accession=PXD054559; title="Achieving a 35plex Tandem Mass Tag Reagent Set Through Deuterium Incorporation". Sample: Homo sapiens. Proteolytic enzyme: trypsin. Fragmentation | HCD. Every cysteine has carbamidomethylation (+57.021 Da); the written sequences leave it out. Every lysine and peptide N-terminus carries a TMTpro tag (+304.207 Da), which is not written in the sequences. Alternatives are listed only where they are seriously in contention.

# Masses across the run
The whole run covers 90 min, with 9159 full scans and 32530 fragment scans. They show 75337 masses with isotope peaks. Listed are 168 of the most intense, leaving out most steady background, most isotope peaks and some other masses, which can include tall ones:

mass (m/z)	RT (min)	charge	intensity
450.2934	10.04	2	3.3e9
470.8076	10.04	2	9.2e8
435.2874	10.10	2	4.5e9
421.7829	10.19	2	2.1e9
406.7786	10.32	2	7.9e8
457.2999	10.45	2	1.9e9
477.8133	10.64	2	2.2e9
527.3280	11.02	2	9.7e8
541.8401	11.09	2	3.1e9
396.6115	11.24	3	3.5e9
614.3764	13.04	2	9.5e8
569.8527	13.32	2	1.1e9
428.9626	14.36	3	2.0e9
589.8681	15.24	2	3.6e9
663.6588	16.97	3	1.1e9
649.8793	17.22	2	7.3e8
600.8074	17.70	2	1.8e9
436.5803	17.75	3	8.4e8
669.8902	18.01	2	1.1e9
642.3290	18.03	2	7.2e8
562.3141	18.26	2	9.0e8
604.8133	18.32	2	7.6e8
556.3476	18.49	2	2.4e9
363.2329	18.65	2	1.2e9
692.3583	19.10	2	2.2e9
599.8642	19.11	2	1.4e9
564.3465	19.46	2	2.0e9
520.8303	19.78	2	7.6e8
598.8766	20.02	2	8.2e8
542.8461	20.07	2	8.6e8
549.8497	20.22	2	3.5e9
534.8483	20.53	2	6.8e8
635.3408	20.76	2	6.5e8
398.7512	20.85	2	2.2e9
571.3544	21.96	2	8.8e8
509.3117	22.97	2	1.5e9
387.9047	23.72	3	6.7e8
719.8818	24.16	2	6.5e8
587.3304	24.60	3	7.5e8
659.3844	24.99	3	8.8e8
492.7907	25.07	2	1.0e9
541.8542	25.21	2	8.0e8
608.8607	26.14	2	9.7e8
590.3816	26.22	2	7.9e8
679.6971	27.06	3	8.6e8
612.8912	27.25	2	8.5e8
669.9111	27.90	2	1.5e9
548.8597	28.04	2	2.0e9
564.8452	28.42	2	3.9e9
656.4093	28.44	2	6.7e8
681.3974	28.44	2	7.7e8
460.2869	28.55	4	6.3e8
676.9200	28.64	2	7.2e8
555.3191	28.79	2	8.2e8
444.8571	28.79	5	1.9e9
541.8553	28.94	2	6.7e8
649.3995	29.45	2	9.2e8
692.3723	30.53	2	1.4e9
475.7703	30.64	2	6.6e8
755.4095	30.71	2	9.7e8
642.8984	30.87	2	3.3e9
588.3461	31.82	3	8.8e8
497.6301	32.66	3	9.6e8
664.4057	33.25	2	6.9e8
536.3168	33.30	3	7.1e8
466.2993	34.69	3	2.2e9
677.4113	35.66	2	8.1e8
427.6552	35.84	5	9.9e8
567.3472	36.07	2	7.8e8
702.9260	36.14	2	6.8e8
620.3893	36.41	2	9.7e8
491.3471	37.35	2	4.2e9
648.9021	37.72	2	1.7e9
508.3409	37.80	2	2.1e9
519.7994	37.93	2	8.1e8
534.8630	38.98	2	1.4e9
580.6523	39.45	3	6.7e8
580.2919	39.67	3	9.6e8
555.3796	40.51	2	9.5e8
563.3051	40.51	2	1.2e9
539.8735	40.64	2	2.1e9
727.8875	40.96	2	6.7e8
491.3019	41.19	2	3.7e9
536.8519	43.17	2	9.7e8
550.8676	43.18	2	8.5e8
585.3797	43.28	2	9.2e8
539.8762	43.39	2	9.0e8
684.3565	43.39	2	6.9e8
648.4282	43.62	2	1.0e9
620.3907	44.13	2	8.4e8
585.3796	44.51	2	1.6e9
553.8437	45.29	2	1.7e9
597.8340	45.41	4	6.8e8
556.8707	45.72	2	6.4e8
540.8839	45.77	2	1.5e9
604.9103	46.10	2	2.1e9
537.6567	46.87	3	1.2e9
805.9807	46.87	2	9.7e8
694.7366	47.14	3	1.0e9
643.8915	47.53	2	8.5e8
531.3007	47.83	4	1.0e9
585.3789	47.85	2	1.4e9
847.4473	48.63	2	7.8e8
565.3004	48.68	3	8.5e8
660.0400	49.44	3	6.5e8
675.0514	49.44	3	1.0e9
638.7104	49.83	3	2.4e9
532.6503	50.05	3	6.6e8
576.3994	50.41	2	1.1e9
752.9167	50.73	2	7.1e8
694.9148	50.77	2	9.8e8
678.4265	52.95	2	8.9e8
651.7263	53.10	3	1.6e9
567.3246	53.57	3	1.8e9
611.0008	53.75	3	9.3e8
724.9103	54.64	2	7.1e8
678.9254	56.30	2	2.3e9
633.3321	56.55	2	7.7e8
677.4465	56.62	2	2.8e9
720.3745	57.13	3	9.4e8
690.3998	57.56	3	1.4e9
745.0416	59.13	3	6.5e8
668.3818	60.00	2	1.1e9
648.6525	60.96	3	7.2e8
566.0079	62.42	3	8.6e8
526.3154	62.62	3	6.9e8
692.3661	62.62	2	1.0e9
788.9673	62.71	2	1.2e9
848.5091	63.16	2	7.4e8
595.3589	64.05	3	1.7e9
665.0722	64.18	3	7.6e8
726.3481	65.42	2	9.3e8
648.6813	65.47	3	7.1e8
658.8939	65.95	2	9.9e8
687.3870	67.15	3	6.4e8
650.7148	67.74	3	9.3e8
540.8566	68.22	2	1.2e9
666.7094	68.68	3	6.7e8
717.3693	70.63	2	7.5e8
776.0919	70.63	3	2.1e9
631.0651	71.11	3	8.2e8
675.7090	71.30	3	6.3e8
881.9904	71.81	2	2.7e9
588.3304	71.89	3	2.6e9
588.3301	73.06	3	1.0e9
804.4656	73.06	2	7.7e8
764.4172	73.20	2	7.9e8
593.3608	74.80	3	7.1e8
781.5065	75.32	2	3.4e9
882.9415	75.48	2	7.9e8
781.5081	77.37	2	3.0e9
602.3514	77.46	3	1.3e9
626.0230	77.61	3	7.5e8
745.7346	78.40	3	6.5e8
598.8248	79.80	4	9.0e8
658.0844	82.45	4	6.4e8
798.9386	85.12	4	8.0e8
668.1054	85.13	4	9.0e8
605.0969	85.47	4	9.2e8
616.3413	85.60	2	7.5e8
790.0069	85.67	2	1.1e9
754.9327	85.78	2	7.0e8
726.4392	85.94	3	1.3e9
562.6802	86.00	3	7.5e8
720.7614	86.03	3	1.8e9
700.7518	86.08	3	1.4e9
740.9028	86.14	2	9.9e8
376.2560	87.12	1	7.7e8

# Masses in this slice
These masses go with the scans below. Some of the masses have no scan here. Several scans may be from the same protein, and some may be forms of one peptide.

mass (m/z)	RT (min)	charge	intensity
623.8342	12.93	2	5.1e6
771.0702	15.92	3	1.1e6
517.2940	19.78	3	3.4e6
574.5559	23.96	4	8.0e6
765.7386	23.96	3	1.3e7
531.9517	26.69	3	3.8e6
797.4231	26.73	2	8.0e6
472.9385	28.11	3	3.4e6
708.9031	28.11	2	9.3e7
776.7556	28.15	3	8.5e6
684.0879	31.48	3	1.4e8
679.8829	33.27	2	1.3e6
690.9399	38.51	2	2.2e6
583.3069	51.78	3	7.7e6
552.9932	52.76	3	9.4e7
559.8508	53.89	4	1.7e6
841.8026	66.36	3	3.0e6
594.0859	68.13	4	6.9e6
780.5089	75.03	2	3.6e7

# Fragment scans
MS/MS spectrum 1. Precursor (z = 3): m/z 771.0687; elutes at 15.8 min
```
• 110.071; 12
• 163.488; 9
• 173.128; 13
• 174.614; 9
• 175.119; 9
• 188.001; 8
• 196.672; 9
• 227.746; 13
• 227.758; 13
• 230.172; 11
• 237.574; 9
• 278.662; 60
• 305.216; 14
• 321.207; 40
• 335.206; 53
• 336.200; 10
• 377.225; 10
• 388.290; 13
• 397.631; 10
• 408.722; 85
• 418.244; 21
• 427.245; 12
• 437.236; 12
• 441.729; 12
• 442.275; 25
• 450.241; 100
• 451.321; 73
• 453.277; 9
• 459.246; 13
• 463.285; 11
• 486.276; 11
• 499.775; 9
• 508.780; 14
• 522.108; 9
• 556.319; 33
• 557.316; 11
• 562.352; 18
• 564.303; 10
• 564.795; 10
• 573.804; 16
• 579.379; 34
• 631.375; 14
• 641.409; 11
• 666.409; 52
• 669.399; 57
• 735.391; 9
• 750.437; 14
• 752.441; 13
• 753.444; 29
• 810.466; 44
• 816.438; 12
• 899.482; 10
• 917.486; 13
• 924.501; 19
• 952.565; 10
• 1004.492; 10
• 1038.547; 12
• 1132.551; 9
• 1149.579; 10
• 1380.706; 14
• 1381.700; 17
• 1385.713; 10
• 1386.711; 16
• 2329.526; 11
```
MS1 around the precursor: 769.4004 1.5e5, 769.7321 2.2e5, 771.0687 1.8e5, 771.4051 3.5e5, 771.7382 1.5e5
Top candidate: HNLM[Oxidation]TVEQNNGSSQK
Chance of being right: 99%
Could also be: none
Fragment assignments: 451.321: y1; 579.379: y2; 666.409: y3; 753.444: y4; 377.225: y4²⁺; 810.466: y5; 924.501: y6; 1038.547: y7; 442.275: b1; 556.319: b2; 278.662: b2²⁺; 669.399: b3; 335.206: b3²⁺; 816.438: b4; 408.722: b4²⁺; 917.486: b5; 459.246: b5²⁺; 508.780: b6²⁺; 562.352: y2-NH3; 1149.579: y8-NH3; 752.441: b4-CH4SO; 899.482: b5-H2O; 450.241: b5-H2O²⁺; 499.775: b6-H2O²⁺; 564.795: b7-NH3²⁺; 641.409: a3; 110.071: immonium H; 305.216: whole tag

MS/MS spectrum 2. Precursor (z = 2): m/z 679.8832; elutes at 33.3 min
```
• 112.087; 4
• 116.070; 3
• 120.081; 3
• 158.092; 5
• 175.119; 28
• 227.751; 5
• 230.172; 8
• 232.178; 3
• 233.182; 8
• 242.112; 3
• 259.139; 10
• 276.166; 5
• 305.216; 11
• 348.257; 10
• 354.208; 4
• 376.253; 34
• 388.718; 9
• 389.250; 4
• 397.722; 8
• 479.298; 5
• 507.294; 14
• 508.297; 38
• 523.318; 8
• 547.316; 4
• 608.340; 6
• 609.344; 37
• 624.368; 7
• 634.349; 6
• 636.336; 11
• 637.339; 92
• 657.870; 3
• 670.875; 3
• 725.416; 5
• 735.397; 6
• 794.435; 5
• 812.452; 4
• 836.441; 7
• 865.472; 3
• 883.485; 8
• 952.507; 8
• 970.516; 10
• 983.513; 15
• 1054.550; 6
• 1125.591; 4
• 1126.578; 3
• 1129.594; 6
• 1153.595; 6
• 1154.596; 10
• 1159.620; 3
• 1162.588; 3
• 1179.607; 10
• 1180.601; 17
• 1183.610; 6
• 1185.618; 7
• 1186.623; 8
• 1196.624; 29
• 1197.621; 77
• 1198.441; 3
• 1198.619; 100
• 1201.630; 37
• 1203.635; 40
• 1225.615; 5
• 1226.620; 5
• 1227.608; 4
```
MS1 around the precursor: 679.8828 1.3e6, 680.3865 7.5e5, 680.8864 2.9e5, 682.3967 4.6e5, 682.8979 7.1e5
Top candidate: AFTTSASLTR
Chance of being right: 99%
Could also be: none
Fragment assignments: 175.119: y1; 276.166: y2; 389.250: y3; 547.316: y5; 634.349: y6; 735.397: y7; 836.441: y8; 983.513: y9; 376.253: b1; 523.318: b2; 624.368: b3; 725.416: b4; 812.452: b5; 883.485: b6; 970.516: b7; 158.092: y1-NH3; 259.139: y2-NH3; 794.435: b5-H2O; 865.472: b6-H2O; 952.507: b7-H2O; 348.257: a1; 670.875: p-H2O²⁺; 112.087: immonium R-NH3; 120.081: immonium F; 305.216: whole tag

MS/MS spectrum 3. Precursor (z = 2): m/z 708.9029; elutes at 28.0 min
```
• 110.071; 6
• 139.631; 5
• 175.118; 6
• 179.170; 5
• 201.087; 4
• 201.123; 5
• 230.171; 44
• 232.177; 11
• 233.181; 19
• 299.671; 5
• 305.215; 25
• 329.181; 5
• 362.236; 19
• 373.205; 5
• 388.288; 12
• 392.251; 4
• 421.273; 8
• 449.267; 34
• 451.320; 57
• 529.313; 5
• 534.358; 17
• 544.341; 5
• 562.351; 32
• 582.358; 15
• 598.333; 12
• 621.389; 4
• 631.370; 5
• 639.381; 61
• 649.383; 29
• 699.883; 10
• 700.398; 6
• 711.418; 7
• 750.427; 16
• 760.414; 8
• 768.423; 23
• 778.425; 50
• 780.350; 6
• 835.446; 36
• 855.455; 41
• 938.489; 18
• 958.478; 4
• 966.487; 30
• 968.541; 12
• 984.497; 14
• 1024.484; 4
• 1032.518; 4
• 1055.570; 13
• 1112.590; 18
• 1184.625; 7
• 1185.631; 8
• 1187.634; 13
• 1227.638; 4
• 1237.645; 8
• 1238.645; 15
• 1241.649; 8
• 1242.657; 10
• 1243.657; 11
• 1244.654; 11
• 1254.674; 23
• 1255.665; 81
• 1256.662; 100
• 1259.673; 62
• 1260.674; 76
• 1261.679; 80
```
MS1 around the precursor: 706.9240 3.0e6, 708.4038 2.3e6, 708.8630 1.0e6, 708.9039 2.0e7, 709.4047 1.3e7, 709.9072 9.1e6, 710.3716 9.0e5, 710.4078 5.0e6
Top candidate: GSLSEGMK
Chance of being right: 99%
Could also be: none
Fragment assignments: 451.320: y1; 582.358: y2; 639.381: y3; 768.423: y4; 855.455: y5; 968.541: y6; 1055.570: y7; 362.236: b1; 449.267: b2; 562.351: b3; 649.383: b4; 778.425: b5; 835.446: b6; 966.487: b7; 544.341: b3-H2O; 631.370: b4-H2O; 760.414: b5-H2O; 421.273: a2; 534.358: a3; 621.389: a4; 750.427: a5; 938.489: a7; 305.215: whole tag

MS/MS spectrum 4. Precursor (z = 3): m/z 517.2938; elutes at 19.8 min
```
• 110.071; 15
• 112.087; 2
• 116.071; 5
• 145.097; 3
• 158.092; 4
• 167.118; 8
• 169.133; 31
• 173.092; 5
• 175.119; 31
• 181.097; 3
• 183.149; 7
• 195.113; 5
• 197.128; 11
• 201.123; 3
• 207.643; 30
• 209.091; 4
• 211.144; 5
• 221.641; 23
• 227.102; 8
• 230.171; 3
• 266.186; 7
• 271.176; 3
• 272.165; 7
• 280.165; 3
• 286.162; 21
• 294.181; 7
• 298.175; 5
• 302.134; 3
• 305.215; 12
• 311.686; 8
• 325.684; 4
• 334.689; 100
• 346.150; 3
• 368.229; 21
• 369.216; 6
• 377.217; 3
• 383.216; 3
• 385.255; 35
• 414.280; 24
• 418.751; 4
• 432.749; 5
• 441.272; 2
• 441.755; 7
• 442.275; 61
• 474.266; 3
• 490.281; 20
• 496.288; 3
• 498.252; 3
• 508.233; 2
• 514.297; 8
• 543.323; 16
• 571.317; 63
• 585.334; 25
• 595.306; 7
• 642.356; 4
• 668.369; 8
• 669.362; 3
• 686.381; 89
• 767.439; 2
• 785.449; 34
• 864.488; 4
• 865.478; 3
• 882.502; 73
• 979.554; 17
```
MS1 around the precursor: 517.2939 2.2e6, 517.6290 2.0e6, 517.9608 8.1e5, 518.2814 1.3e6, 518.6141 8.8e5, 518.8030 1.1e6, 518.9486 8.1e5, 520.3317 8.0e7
Top candidate: HEPPVTAEPIR
Chance of being right: 99%
Could also be: none
Fragment assignments: 175.119: y1; 385.255: y3; 514.297: y4; 585.334: y5; 686.381: y6; 785.449: y7; 882.502: y8; 441.755: y8²⁺; 979.554: y9; 490.281: y9²⁺; 442.275: b1; 221.641: b1²⁺; 571.317: b2; 286.162: b2²⁺; 668.369: b3; 334.689: b3²⁺; 383.216: b4²⁺; 864.488: b5; 432.749: b5²⁺; 158.092: y1-NH3; 271.176: y2-NH3; 368.229: y3-NH3; 496.288: y4-H2O; 669.362: y6-NH3; 767.439: y7-H2O; 865.478: y8-NH3; 325.684: b3-H2O²⁺; 474.266: b6-H2O²⁺; 414.280: a1; 543.323: a2; 145.097: int. TA-CO; 167.118: int. PP-CO; 169.133: int. PV-CO; 173.092: int. TA; 183.149: int. PI-CO; 195.113: int. PP; 197.128: int. PV; 201.123: int. VT; 209.091: int. EP-H2O; 211.144: int. PI; 227.102: int. EP; 280.165: int. PVT-H2O; 294.181: int. PPV; 298.175: int. PVT; 302.134: int. TAE; 498.252: int. PVTAE; 595.306: int. PPVTAE; 110.071: immonium H; 112.087: immonium R-NH3; 305.215: whole tag

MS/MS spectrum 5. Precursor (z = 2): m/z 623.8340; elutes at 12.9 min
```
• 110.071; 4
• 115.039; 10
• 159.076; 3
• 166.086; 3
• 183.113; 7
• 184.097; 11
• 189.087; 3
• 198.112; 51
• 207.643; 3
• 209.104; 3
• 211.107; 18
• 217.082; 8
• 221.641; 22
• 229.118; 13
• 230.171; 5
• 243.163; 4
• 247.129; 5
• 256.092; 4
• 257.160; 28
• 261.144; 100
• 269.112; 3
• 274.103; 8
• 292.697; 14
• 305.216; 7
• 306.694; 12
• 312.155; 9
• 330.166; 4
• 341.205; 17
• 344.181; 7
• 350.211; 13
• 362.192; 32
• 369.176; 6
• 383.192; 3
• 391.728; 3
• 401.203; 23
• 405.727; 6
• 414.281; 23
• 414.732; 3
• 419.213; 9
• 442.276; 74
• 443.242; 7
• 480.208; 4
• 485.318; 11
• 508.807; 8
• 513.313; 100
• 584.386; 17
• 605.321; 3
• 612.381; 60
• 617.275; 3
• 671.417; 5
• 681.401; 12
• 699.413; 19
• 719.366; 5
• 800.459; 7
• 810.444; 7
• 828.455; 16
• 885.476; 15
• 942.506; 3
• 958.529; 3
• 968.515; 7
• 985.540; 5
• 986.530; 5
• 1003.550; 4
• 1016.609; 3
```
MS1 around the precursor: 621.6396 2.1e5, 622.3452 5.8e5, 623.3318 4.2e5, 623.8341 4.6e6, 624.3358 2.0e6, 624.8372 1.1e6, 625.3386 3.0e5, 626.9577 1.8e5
Top candidate: no reliable match

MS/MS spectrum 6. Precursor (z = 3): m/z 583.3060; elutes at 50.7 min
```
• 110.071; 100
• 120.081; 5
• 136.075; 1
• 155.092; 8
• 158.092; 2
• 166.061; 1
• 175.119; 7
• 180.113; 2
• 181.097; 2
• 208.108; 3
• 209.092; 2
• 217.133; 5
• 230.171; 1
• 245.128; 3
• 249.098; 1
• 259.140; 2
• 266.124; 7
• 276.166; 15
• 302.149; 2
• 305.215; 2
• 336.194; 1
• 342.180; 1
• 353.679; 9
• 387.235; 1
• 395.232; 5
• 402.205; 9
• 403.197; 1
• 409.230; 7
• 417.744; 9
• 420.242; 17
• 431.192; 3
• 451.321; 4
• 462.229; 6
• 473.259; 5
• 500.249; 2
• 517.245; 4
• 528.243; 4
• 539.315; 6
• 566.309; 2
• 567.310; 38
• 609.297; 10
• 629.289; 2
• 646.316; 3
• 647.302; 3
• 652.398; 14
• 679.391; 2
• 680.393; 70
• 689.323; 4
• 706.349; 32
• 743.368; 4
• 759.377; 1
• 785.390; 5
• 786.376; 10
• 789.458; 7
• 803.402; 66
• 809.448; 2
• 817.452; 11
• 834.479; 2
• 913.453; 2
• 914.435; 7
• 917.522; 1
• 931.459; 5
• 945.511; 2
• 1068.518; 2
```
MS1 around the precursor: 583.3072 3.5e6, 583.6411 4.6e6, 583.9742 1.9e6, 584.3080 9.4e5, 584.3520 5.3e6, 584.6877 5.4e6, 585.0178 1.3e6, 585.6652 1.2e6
Top candidate: DFLHQPPFGETR
Chance of being right: 99%
Could also be: none
Fragment assignments: 175.119: y1; 276.166: y2; 462.229: y4; 609.297: y5; 706.349: y6; 353.679: y6²⁺; 803.402: y7; 402.205: y7²⁺; 931.459: y8; 1068.518: y9; 420.242: b1; 567.310: b2; 680.393: b3; 817.452: b4; 409.230: b4²⁺; 945.511: b5; 473.259: b5²⁺; 158.092: y1-NH3; 259.140: y2-NH3; 689.323: y6-NH3; 785.390: y7-H2O; 786.376: y7-NH3; 913.453: y8-H2O; 914.435: y8-NH3; 539.315: a2; 652.398: a3; 789.458: a4; 217.133: int. PF-CO; 245.128: int. PF; 266.124: int. HQ; 302.149: int. PFG; 342.180: int. PPF; 431.192: int. PFGE; 528.243: int. PPFGE; 629.289: int. PPFGET; 110.071: immonium H; 120.081: immonium F; 305.215: whole tag

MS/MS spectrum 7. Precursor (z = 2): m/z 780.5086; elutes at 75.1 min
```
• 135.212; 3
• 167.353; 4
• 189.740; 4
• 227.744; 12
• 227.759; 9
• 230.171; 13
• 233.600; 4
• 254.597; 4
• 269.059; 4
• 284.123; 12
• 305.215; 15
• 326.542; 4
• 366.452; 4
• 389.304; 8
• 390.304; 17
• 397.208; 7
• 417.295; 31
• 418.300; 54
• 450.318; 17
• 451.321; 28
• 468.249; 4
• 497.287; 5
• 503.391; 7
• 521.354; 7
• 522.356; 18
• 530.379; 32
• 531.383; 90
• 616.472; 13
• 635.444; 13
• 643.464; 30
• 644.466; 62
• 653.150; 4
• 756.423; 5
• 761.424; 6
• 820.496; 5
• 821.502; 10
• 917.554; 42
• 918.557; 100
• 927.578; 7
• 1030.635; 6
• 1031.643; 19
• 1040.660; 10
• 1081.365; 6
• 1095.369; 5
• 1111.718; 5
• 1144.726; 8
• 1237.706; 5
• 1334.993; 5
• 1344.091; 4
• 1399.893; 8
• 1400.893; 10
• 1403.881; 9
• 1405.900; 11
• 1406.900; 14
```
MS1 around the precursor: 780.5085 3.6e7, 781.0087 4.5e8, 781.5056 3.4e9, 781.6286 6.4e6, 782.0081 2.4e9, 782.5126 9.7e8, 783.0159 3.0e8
Top candidate: unknown

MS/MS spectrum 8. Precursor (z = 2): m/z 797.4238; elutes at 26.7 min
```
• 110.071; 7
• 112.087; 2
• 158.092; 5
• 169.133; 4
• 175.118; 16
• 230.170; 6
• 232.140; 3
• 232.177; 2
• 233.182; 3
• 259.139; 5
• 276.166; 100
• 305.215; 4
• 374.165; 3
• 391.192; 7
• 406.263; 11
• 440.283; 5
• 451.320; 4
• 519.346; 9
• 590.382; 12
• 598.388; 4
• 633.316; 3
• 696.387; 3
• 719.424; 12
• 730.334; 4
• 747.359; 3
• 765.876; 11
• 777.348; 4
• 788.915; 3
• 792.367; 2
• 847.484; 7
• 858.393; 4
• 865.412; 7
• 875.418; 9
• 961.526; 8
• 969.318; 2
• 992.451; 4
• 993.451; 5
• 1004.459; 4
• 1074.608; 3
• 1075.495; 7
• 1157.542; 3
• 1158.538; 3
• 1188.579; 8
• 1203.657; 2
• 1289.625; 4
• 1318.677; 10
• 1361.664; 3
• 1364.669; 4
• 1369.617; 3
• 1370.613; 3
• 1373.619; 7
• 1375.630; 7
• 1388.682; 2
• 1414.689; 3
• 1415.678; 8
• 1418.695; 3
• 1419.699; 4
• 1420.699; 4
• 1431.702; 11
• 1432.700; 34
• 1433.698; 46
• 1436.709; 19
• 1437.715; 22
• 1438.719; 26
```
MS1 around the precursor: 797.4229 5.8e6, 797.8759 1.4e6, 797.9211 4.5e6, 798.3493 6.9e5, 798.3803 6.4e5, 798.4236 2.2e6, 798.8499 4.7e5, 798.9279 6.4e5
Top candidate: TLAEQNLEDTR
Chance of being right: 99%
Could also be: none
Fragment assignments: 175.118: y1; 276.166: y2; 391.192: y3; 633.316: y5; 747.359: y6; 875.418: y7; 1004.459: y8; 1075.495: y9; 1188.579: y10; 406.263: b1; 519.346: b2; 590.382: b3; 719.424: b4; 847.484: b5; 961.526: b6; 1074.608: b7; 1203.657: b8; 1318.677: b9; 158.092: y1-NH3; 259.139: y2-NH3; 374.165: y3-NH3; 730.334: y6-NH3; 858.393: y7-NH3; 788.915: p-NH3²⁺; 112.087: immonium R-NH3; 305.215: whole tag

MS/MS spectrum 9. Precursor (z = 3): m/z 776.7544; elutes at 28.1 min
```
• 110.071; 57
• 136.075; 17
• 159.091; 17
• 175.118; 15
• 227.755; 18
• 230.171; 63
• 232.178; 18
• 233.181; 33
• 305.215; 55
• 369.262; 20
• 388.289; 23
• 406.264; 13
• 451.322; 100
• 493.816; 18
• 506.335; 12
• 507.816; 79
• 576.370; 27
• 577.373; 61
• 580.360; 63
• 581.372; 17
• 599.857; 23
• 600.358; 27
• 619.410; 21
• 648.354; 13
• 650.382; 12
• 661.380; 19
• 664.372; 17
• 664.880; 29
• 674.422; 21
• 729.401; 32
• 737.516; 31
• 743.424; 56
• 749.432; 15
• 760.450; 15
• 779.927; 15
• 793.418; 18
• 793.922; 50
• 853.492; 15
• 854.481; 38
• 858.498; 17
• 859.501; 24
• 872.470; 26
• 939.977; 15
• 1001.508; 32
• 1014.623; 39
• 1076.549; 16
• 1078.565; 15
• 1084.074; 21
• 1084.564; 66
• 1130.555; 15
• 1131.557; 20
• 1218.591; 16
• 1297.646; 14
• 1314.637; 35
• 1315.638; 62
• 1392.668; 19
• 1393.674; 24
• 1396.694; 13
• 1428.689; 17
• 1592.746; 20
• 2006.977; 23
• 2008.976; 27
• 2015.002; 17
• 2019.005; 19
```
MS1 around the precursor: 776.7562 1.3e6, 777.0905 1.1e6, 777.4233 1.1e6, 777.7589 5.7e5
Top candidate: KYNPSEEEYEK
Chance of being right: 99%
Could also be: none
Fragment assignments: 451.322: y1; 580.360: y2; 743.424: y3; 872.470: y4; 1001.508: y5; 1130.555: y6; 1314.637: y8; 1428.689: y9; 737.516: b1; 369.262: b1²⁺; 1014.623: b3; 507.816: b3²⁺; 599.857: b5²⁺; 664.372: b6²⁺; 793.418: b8²⁺; 136.075: immonium Y; 305.215: whole tag; 600.358: b5²⁺ iso1; 1131.557: y6 iso1

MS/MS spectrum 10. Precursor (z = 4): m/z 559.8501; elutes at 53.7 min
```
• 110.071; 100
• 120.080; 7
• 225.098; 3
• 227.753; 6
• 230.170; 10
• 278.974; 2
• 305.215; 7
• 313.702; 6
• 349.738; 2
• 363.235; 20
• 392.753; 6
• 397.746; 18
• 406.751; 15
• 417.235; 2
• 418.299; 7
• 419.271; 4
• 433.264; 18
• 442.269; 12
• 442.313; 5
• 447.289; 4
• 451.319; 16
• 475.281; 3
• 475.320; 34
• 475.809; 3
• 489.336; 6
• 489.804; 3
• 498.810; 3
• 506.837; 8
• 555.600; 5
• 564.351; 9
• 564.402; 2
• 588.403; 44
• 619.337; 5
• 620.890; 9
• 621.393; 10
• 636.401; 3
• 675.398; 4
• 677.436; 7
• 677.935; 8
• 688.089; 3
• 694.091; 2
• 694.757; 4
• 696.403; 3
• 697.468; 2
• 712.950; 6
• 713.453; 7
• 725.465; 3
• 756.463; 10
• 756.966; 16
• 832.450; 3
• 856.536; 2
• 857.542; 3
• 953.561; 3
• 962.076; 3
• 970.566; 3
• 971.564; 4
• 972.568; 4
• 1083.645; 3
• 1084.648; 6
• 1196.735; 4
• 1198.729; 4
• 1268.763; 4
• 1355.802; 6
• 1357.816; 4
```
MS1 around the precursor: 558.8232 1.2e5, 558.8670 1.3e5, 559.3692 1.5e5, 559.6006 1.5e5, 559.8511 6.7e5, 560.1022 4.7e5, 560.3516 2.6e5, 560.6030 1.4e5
Top candidate: LGIHSALLDEKK
Chance of being right: 99%
Could also be: none
Fragment assignments: 451.319: y1; 442.313: y2²⁺; 506.837: y3²⁺; 564.351: y4²⁺; 620.890: y5²⁺; 677.436: y6²⁺; 712.950: y7²⁺; 756.463: y8²⁺; 418.299: b1; 475.320: b2; 588.403: b3; 725.465: b4; 363.235: b4²⁺; 406.751: b5²⁺; 442.269: b6²⁺; 498.810: b7²⁺; 397.746: b5-H2O²⁺; 433.264: b6-H2O²⁺; 489.804: b7-H2O²⁺; 697.468: a4; 555.600: p-NH3⁴⁺; 225.098: int. HS; 110.071: immonium H; 305.215: whole tag; 621.393: y5²⁺ iso1; 677.935: y6²⁺ iso1; 713.453: y7²⁺ iso1; 756.966: y8²⁺ iso1

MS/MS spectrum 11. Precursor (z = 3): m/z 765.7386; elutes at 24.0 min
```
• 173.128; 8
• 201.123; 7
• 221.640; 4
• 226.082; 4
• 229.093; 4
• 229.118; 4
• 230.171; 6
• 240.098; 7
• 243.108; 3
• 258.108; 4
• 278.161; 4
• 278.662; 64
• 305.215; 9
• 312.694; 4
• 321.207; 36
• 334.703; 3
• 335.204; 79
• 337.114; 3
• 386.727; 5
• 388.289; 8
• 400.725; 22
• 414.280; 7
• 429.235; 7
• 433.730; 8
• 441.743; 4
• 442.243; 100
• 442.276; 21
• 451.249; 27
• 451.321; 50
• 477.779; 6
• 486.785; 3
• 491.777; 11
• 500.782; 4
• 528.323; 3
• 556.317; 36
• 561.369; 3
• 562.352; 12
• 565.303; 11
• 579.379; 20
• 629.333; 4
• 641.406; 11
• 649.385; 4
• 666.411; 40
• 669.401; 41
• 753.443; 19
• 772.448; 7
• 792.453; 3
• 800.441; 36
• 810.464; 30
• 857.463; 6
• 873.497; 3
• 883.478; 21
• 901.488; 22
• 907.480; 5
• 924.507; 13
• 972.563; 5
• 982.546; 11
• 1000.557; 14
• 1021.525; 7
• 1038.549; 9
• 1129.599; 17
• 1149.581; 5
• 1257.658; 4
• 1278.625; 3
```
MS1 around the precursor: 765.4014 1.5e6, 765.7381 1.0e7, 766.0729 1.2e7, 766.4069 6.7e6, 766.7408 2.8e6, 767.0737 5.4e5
Compared with scan 1, the neutral mass is about 15.99 Da lighter. Recurring here: that scan's b3²⁺, y1, y2, y3, y4, y5, y6 and y7. Moved by the same mass, divided by the ion's charge: scan 1's b4 to 800.441, b4²⁺ to 400.725, b5 to 901.488, b5²⁺ to 451.249, b6²⁺ to 500.782.
Top candidate: HNLMTVEQNNGSSQK
Chance of being right: 99%
Could also be: none
Fragment assignments: 451.321: y1; 579.379: y2; 666.411: y3; 753.443: y4; 810.464: y5; 924.507: y6; 1038.549: y7; 442.276: b1; 221.640: b1²⁺; 556.317: b2; 278.662: b2²⁺; 669.401: b3; 335.204: b3²⁺; 800.441: b4; 400.725: b4²⁺; 901.488: b5; 451.249: b5²⁺; 1000.557: b6; 500.782: b6²⁺; 1129.599: b7; 565.303: b7²⁺; 1257.658: b8; 629.333: b8²⁺; 561.369: y2-H2O; 562.352: y2-NH3; 649.385: y3-NH3; 792.453: y5-H2O; 907.480: y6-NH3; 1021.525: y7-NH3; 1149.581: y8-NH3; 1278.625: y9-NH3; 883.478: b5-H2O; 442.243: b5-H2O²⁺; 982.546: b6-H2O; 491.777: b6-H2O²⁺; 414.280: a1; 528.323: a2; 641.406: a3; 772.448: a4; 873.497: a5; 972.563: a6; 173.128: int. TV-CO; 201.123: int. TV; 229.093: int. NN; 229.118: int. VE; 240.098: int. EQ-H2O; 243.108: int. QN; 258.108: int. EQ; 305.215: whole tag

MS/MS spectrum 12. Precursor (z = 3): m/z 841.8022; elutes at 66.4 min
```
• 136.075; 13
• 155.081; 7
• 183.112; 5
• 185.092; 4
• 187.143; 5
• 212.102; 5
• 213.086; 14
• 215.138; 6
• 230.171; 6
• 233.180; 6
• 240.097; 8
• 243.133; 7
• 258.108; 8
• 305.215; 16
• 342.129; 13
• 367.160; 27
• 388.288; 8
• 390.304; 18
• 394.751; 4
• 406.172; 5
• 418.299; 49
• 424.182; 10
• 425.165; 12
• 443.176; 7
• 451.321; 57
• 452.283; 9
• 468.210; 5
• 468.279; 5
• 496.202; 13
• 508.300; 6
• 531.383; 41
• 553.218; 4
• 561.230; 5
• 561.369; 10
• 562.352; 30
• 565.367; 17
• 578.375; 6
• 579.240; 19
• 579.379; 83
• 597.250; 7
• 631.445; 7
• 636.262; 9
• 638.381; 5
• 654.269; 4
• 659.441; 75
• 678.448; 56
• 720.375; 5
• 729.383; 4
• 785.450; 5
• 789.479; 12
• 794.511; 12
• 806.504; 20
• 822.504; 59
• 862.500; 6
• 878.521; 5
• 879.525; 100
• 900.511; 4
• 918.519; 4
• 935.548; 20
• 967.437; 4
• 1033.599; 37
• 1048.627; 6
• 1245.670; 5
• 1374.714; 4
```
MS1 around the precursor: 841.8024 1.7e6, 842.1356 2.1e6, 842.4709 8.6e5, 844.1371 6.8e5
Top candidate: IIQYGPGPDETLEQVQK
Chance of being right: 99%
Could also be: none
Fragment assignments: 451.321: y1; 579.379: y2; 678.448: y3; 806.504: y4; 935.548: y5; 468.279: y5²⁺; 1048.627: y6; 418.299: b1; 531.383: b2; 659.441: b3; 822.504: b4; 879.525: b5; 1033.599: b7; 1245.670: b9; 1374.714: b10; 561.369: y2-H2O; 562.352: y2-NH3; 789.479: y4-NH3; 918.519: y5-NH3; 862.500: b5-NH3; 390.304: a1; 631.445: a3; 794.511: a4; 155.081: int. GP; 185.092: int. PD-CO; 187.143: int. TL-CO; 212.102: int. GPG; 213.086: int. PD; 215.138: int. TL; 240.097: int. EQ-H2O; 243.133: int. LE; 258.108: int. EQ; 342.129: int. PDE; 367.160: int. PGPD; 443.176: int. PDET; 496.202: int. PGPDE; 597.250: int. PGPDET; 136.075: immonium Y; 305.215: whole tag

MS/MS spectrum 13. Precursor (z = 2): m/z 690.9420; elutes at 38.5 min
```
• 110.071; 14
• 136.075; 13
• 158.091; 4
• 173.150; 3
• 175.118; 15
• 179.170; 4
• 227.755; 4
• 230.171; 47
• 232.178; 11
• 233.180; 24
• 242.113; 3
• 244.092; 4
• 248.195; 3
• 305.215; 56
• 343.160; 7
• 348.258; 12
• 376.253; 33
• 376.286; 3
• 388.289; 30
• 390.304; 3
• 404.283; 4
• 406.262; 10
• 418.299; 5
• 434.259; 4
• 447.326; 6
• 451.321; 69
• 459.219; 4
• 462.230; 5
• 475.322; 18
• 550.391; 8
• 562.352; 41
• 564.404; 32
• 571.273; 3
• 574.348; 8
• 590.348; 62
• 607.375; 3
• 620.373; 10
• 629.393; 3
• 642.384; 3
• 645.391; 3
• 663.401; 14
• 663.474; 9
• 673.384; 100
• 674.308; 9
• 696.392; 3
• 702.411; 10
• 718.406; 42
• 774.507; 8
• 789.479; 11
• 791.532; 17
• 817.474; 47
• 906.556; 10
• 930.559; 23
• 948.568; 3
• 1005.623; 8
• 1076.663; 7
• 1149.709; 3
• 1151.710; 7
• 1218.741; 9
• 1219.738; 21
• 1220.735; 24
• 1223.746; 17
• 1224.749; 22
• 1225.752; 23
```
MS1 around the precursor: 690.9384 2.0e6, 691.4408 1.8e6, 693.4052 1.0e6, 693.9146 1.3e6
Top candidate: AVDQVIK
Chance of being right: 99%
Could also be: none
Fragment assignments: 451.321: y1; 564.404: y2; 663.474: y3; 791.532: y4; 906.556: y5; 1005.623: y6; 376.253: b1; 475.322: b2; 590.348: b3; 718.406: b4; 817.474: b5; 930.559: b6; 774.507: y4-NH3; 348.258: a1; 447.326: a2; 562.352: a3; 789.479: a5; 244.092: int. DQ; 343.160: int. VDQ; 305.215: whole tag

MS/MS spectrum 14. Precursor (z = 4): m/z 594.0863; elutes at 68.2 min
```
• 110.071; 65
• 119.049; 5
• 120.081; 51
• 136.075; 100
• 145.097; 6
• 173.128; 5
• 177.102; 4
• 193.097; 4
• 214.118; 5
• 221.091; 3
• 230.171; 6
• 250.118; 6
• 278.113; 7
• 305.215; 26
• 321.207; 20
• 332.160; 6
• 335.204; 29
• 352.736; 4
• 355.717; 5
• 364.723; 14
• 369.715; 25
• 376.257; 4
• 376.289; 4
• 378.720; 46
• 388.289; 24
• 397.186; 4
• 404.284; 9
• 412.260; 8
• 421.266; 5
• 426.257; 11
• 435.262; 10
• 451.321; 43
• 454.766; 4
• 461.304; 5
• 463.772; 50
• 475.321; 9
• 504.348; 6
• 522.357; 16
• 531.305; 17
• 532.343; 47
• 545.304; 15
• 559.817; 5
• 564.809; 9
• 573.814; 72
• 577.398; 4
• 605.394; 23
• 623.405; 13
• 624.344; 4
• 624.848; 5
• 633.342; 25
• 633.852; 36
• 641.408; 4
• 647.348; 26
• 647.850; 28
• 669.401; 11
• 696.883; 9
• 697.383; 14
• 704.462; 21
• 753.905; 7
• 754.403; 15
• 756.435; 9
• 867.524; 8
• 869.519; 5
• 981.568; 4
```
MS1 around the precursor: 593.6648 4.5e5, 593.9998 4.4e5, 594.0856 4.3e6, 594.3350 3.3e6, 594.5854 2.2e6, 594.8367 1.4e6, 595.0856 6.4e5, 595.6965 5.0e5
Top candidate: VAGHSLGYGFVNYVT[Dehydrated]AK
Chance of being right: 85%
Could also be: none
Fragment assignments: 451.321: y1; 522.357: y2; 605.394: y3; 704.462: y4; 352.736: y4²⁺; 867.524: y5; 981.568: y6; 404.284: b1; 475.321: b2; 532.343: b3; 669.401: b4; 335.204: b4²⁺; 756.435: b5; 378.720: b5²⁺; 869.519: b6; 435.262: b6²⁺; 463.772: b7²⁺; 545.304: b8²⁺; 573.814: b9²⁺; 647.348: b10²⁺; 696.883: b11²⁺; 753.905: b12²⁺; 369.715: b5-H2O²⁺; 426.257: b6-H2O²⁺; 454.766: b7-H2O²⁺; 564.809: b9-H2O²⁺; 376.289: a1; 504.348: a3; 641.408: a4; 193.097: int. GY-CO; 214.118: int. VN; 221.091: int. GY; 250.118: int. NY-CO; 278.113: int. NY; 110.071: immonium H; 120.081: immonium F; 136.075: immonium Y; 305.215: whole tag; 647.850: b10²⁺ iso1; 697.383: b11²⁺ iso1

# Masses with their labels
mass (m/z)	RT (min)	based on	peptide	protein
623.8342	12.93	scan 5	unlabelled	-
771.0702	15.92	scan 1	HNLM[Oxidation]TVEQNNGSSQK	PRP4K
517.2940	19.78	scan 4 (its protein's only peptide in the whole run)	HEPPVTAEPIR	RPUSD2 (rests on one peptide)
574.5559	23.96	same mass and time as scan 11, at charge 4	HNLMTVEQNNGSSQK	PRP4K
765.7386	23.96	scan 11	HNLMTVEQNNGSSQK	PRP4K
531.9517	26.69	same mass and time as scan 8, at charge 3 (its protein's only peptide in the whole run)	TLAEQNLEDTR	GOLGA1 (rests on one peptide)
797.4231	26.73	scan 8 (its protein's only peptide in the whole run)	TLAEQNLEDTR	GOLGA1 (rests on one peptide)
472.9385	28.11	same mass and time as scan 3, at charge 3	GSLSEGMK	PRP4K
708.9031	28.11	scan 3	GSLSEGMK	PRP4K
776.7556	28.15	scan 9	KYNPSEEEYEK	PIK3C2A
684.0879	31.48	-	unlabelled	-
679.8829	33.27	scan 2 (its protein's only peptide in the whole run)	AFTTSASLTR	ZNF317 (rests on one peptide)
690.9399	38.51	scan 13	AVDQVIK	PIK3C2A
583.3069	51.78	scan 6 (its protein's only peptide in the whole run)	DFLHQPPFGETR	TMEM161A (rests on one peptide)
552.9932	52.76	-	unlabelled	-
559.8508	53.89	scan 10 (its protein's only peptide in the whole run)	LGIHSALLDEKK	GLRX5 (rests on one peptide)
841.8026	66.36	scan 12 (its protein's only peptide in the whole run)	IIQYGPGPDETLEQVQK	NHS (rests on one peptide)
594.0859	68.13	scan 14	VAGHSLGYGFVNYVT[Dehydrated]AK	ELAVL1
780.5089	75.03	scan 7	unlabelled	-

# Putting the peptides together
- Scans 1, 3 and 11: 2 peptides of Serine/threonine-protein kinase PRP4 homolog (PRP4K, Q13523). These scans cover residues 506-513 and 611-625 of its 1007 residues.
- Scans 9 and 13: 2 peptides of Phosphatidylinositol 4-phosphate 3-kinase C2 domain-containing subunit alpha (PIK3C2A, O00443). These scans cover residues 573-579 and 1217-1227 of its 1686 residues.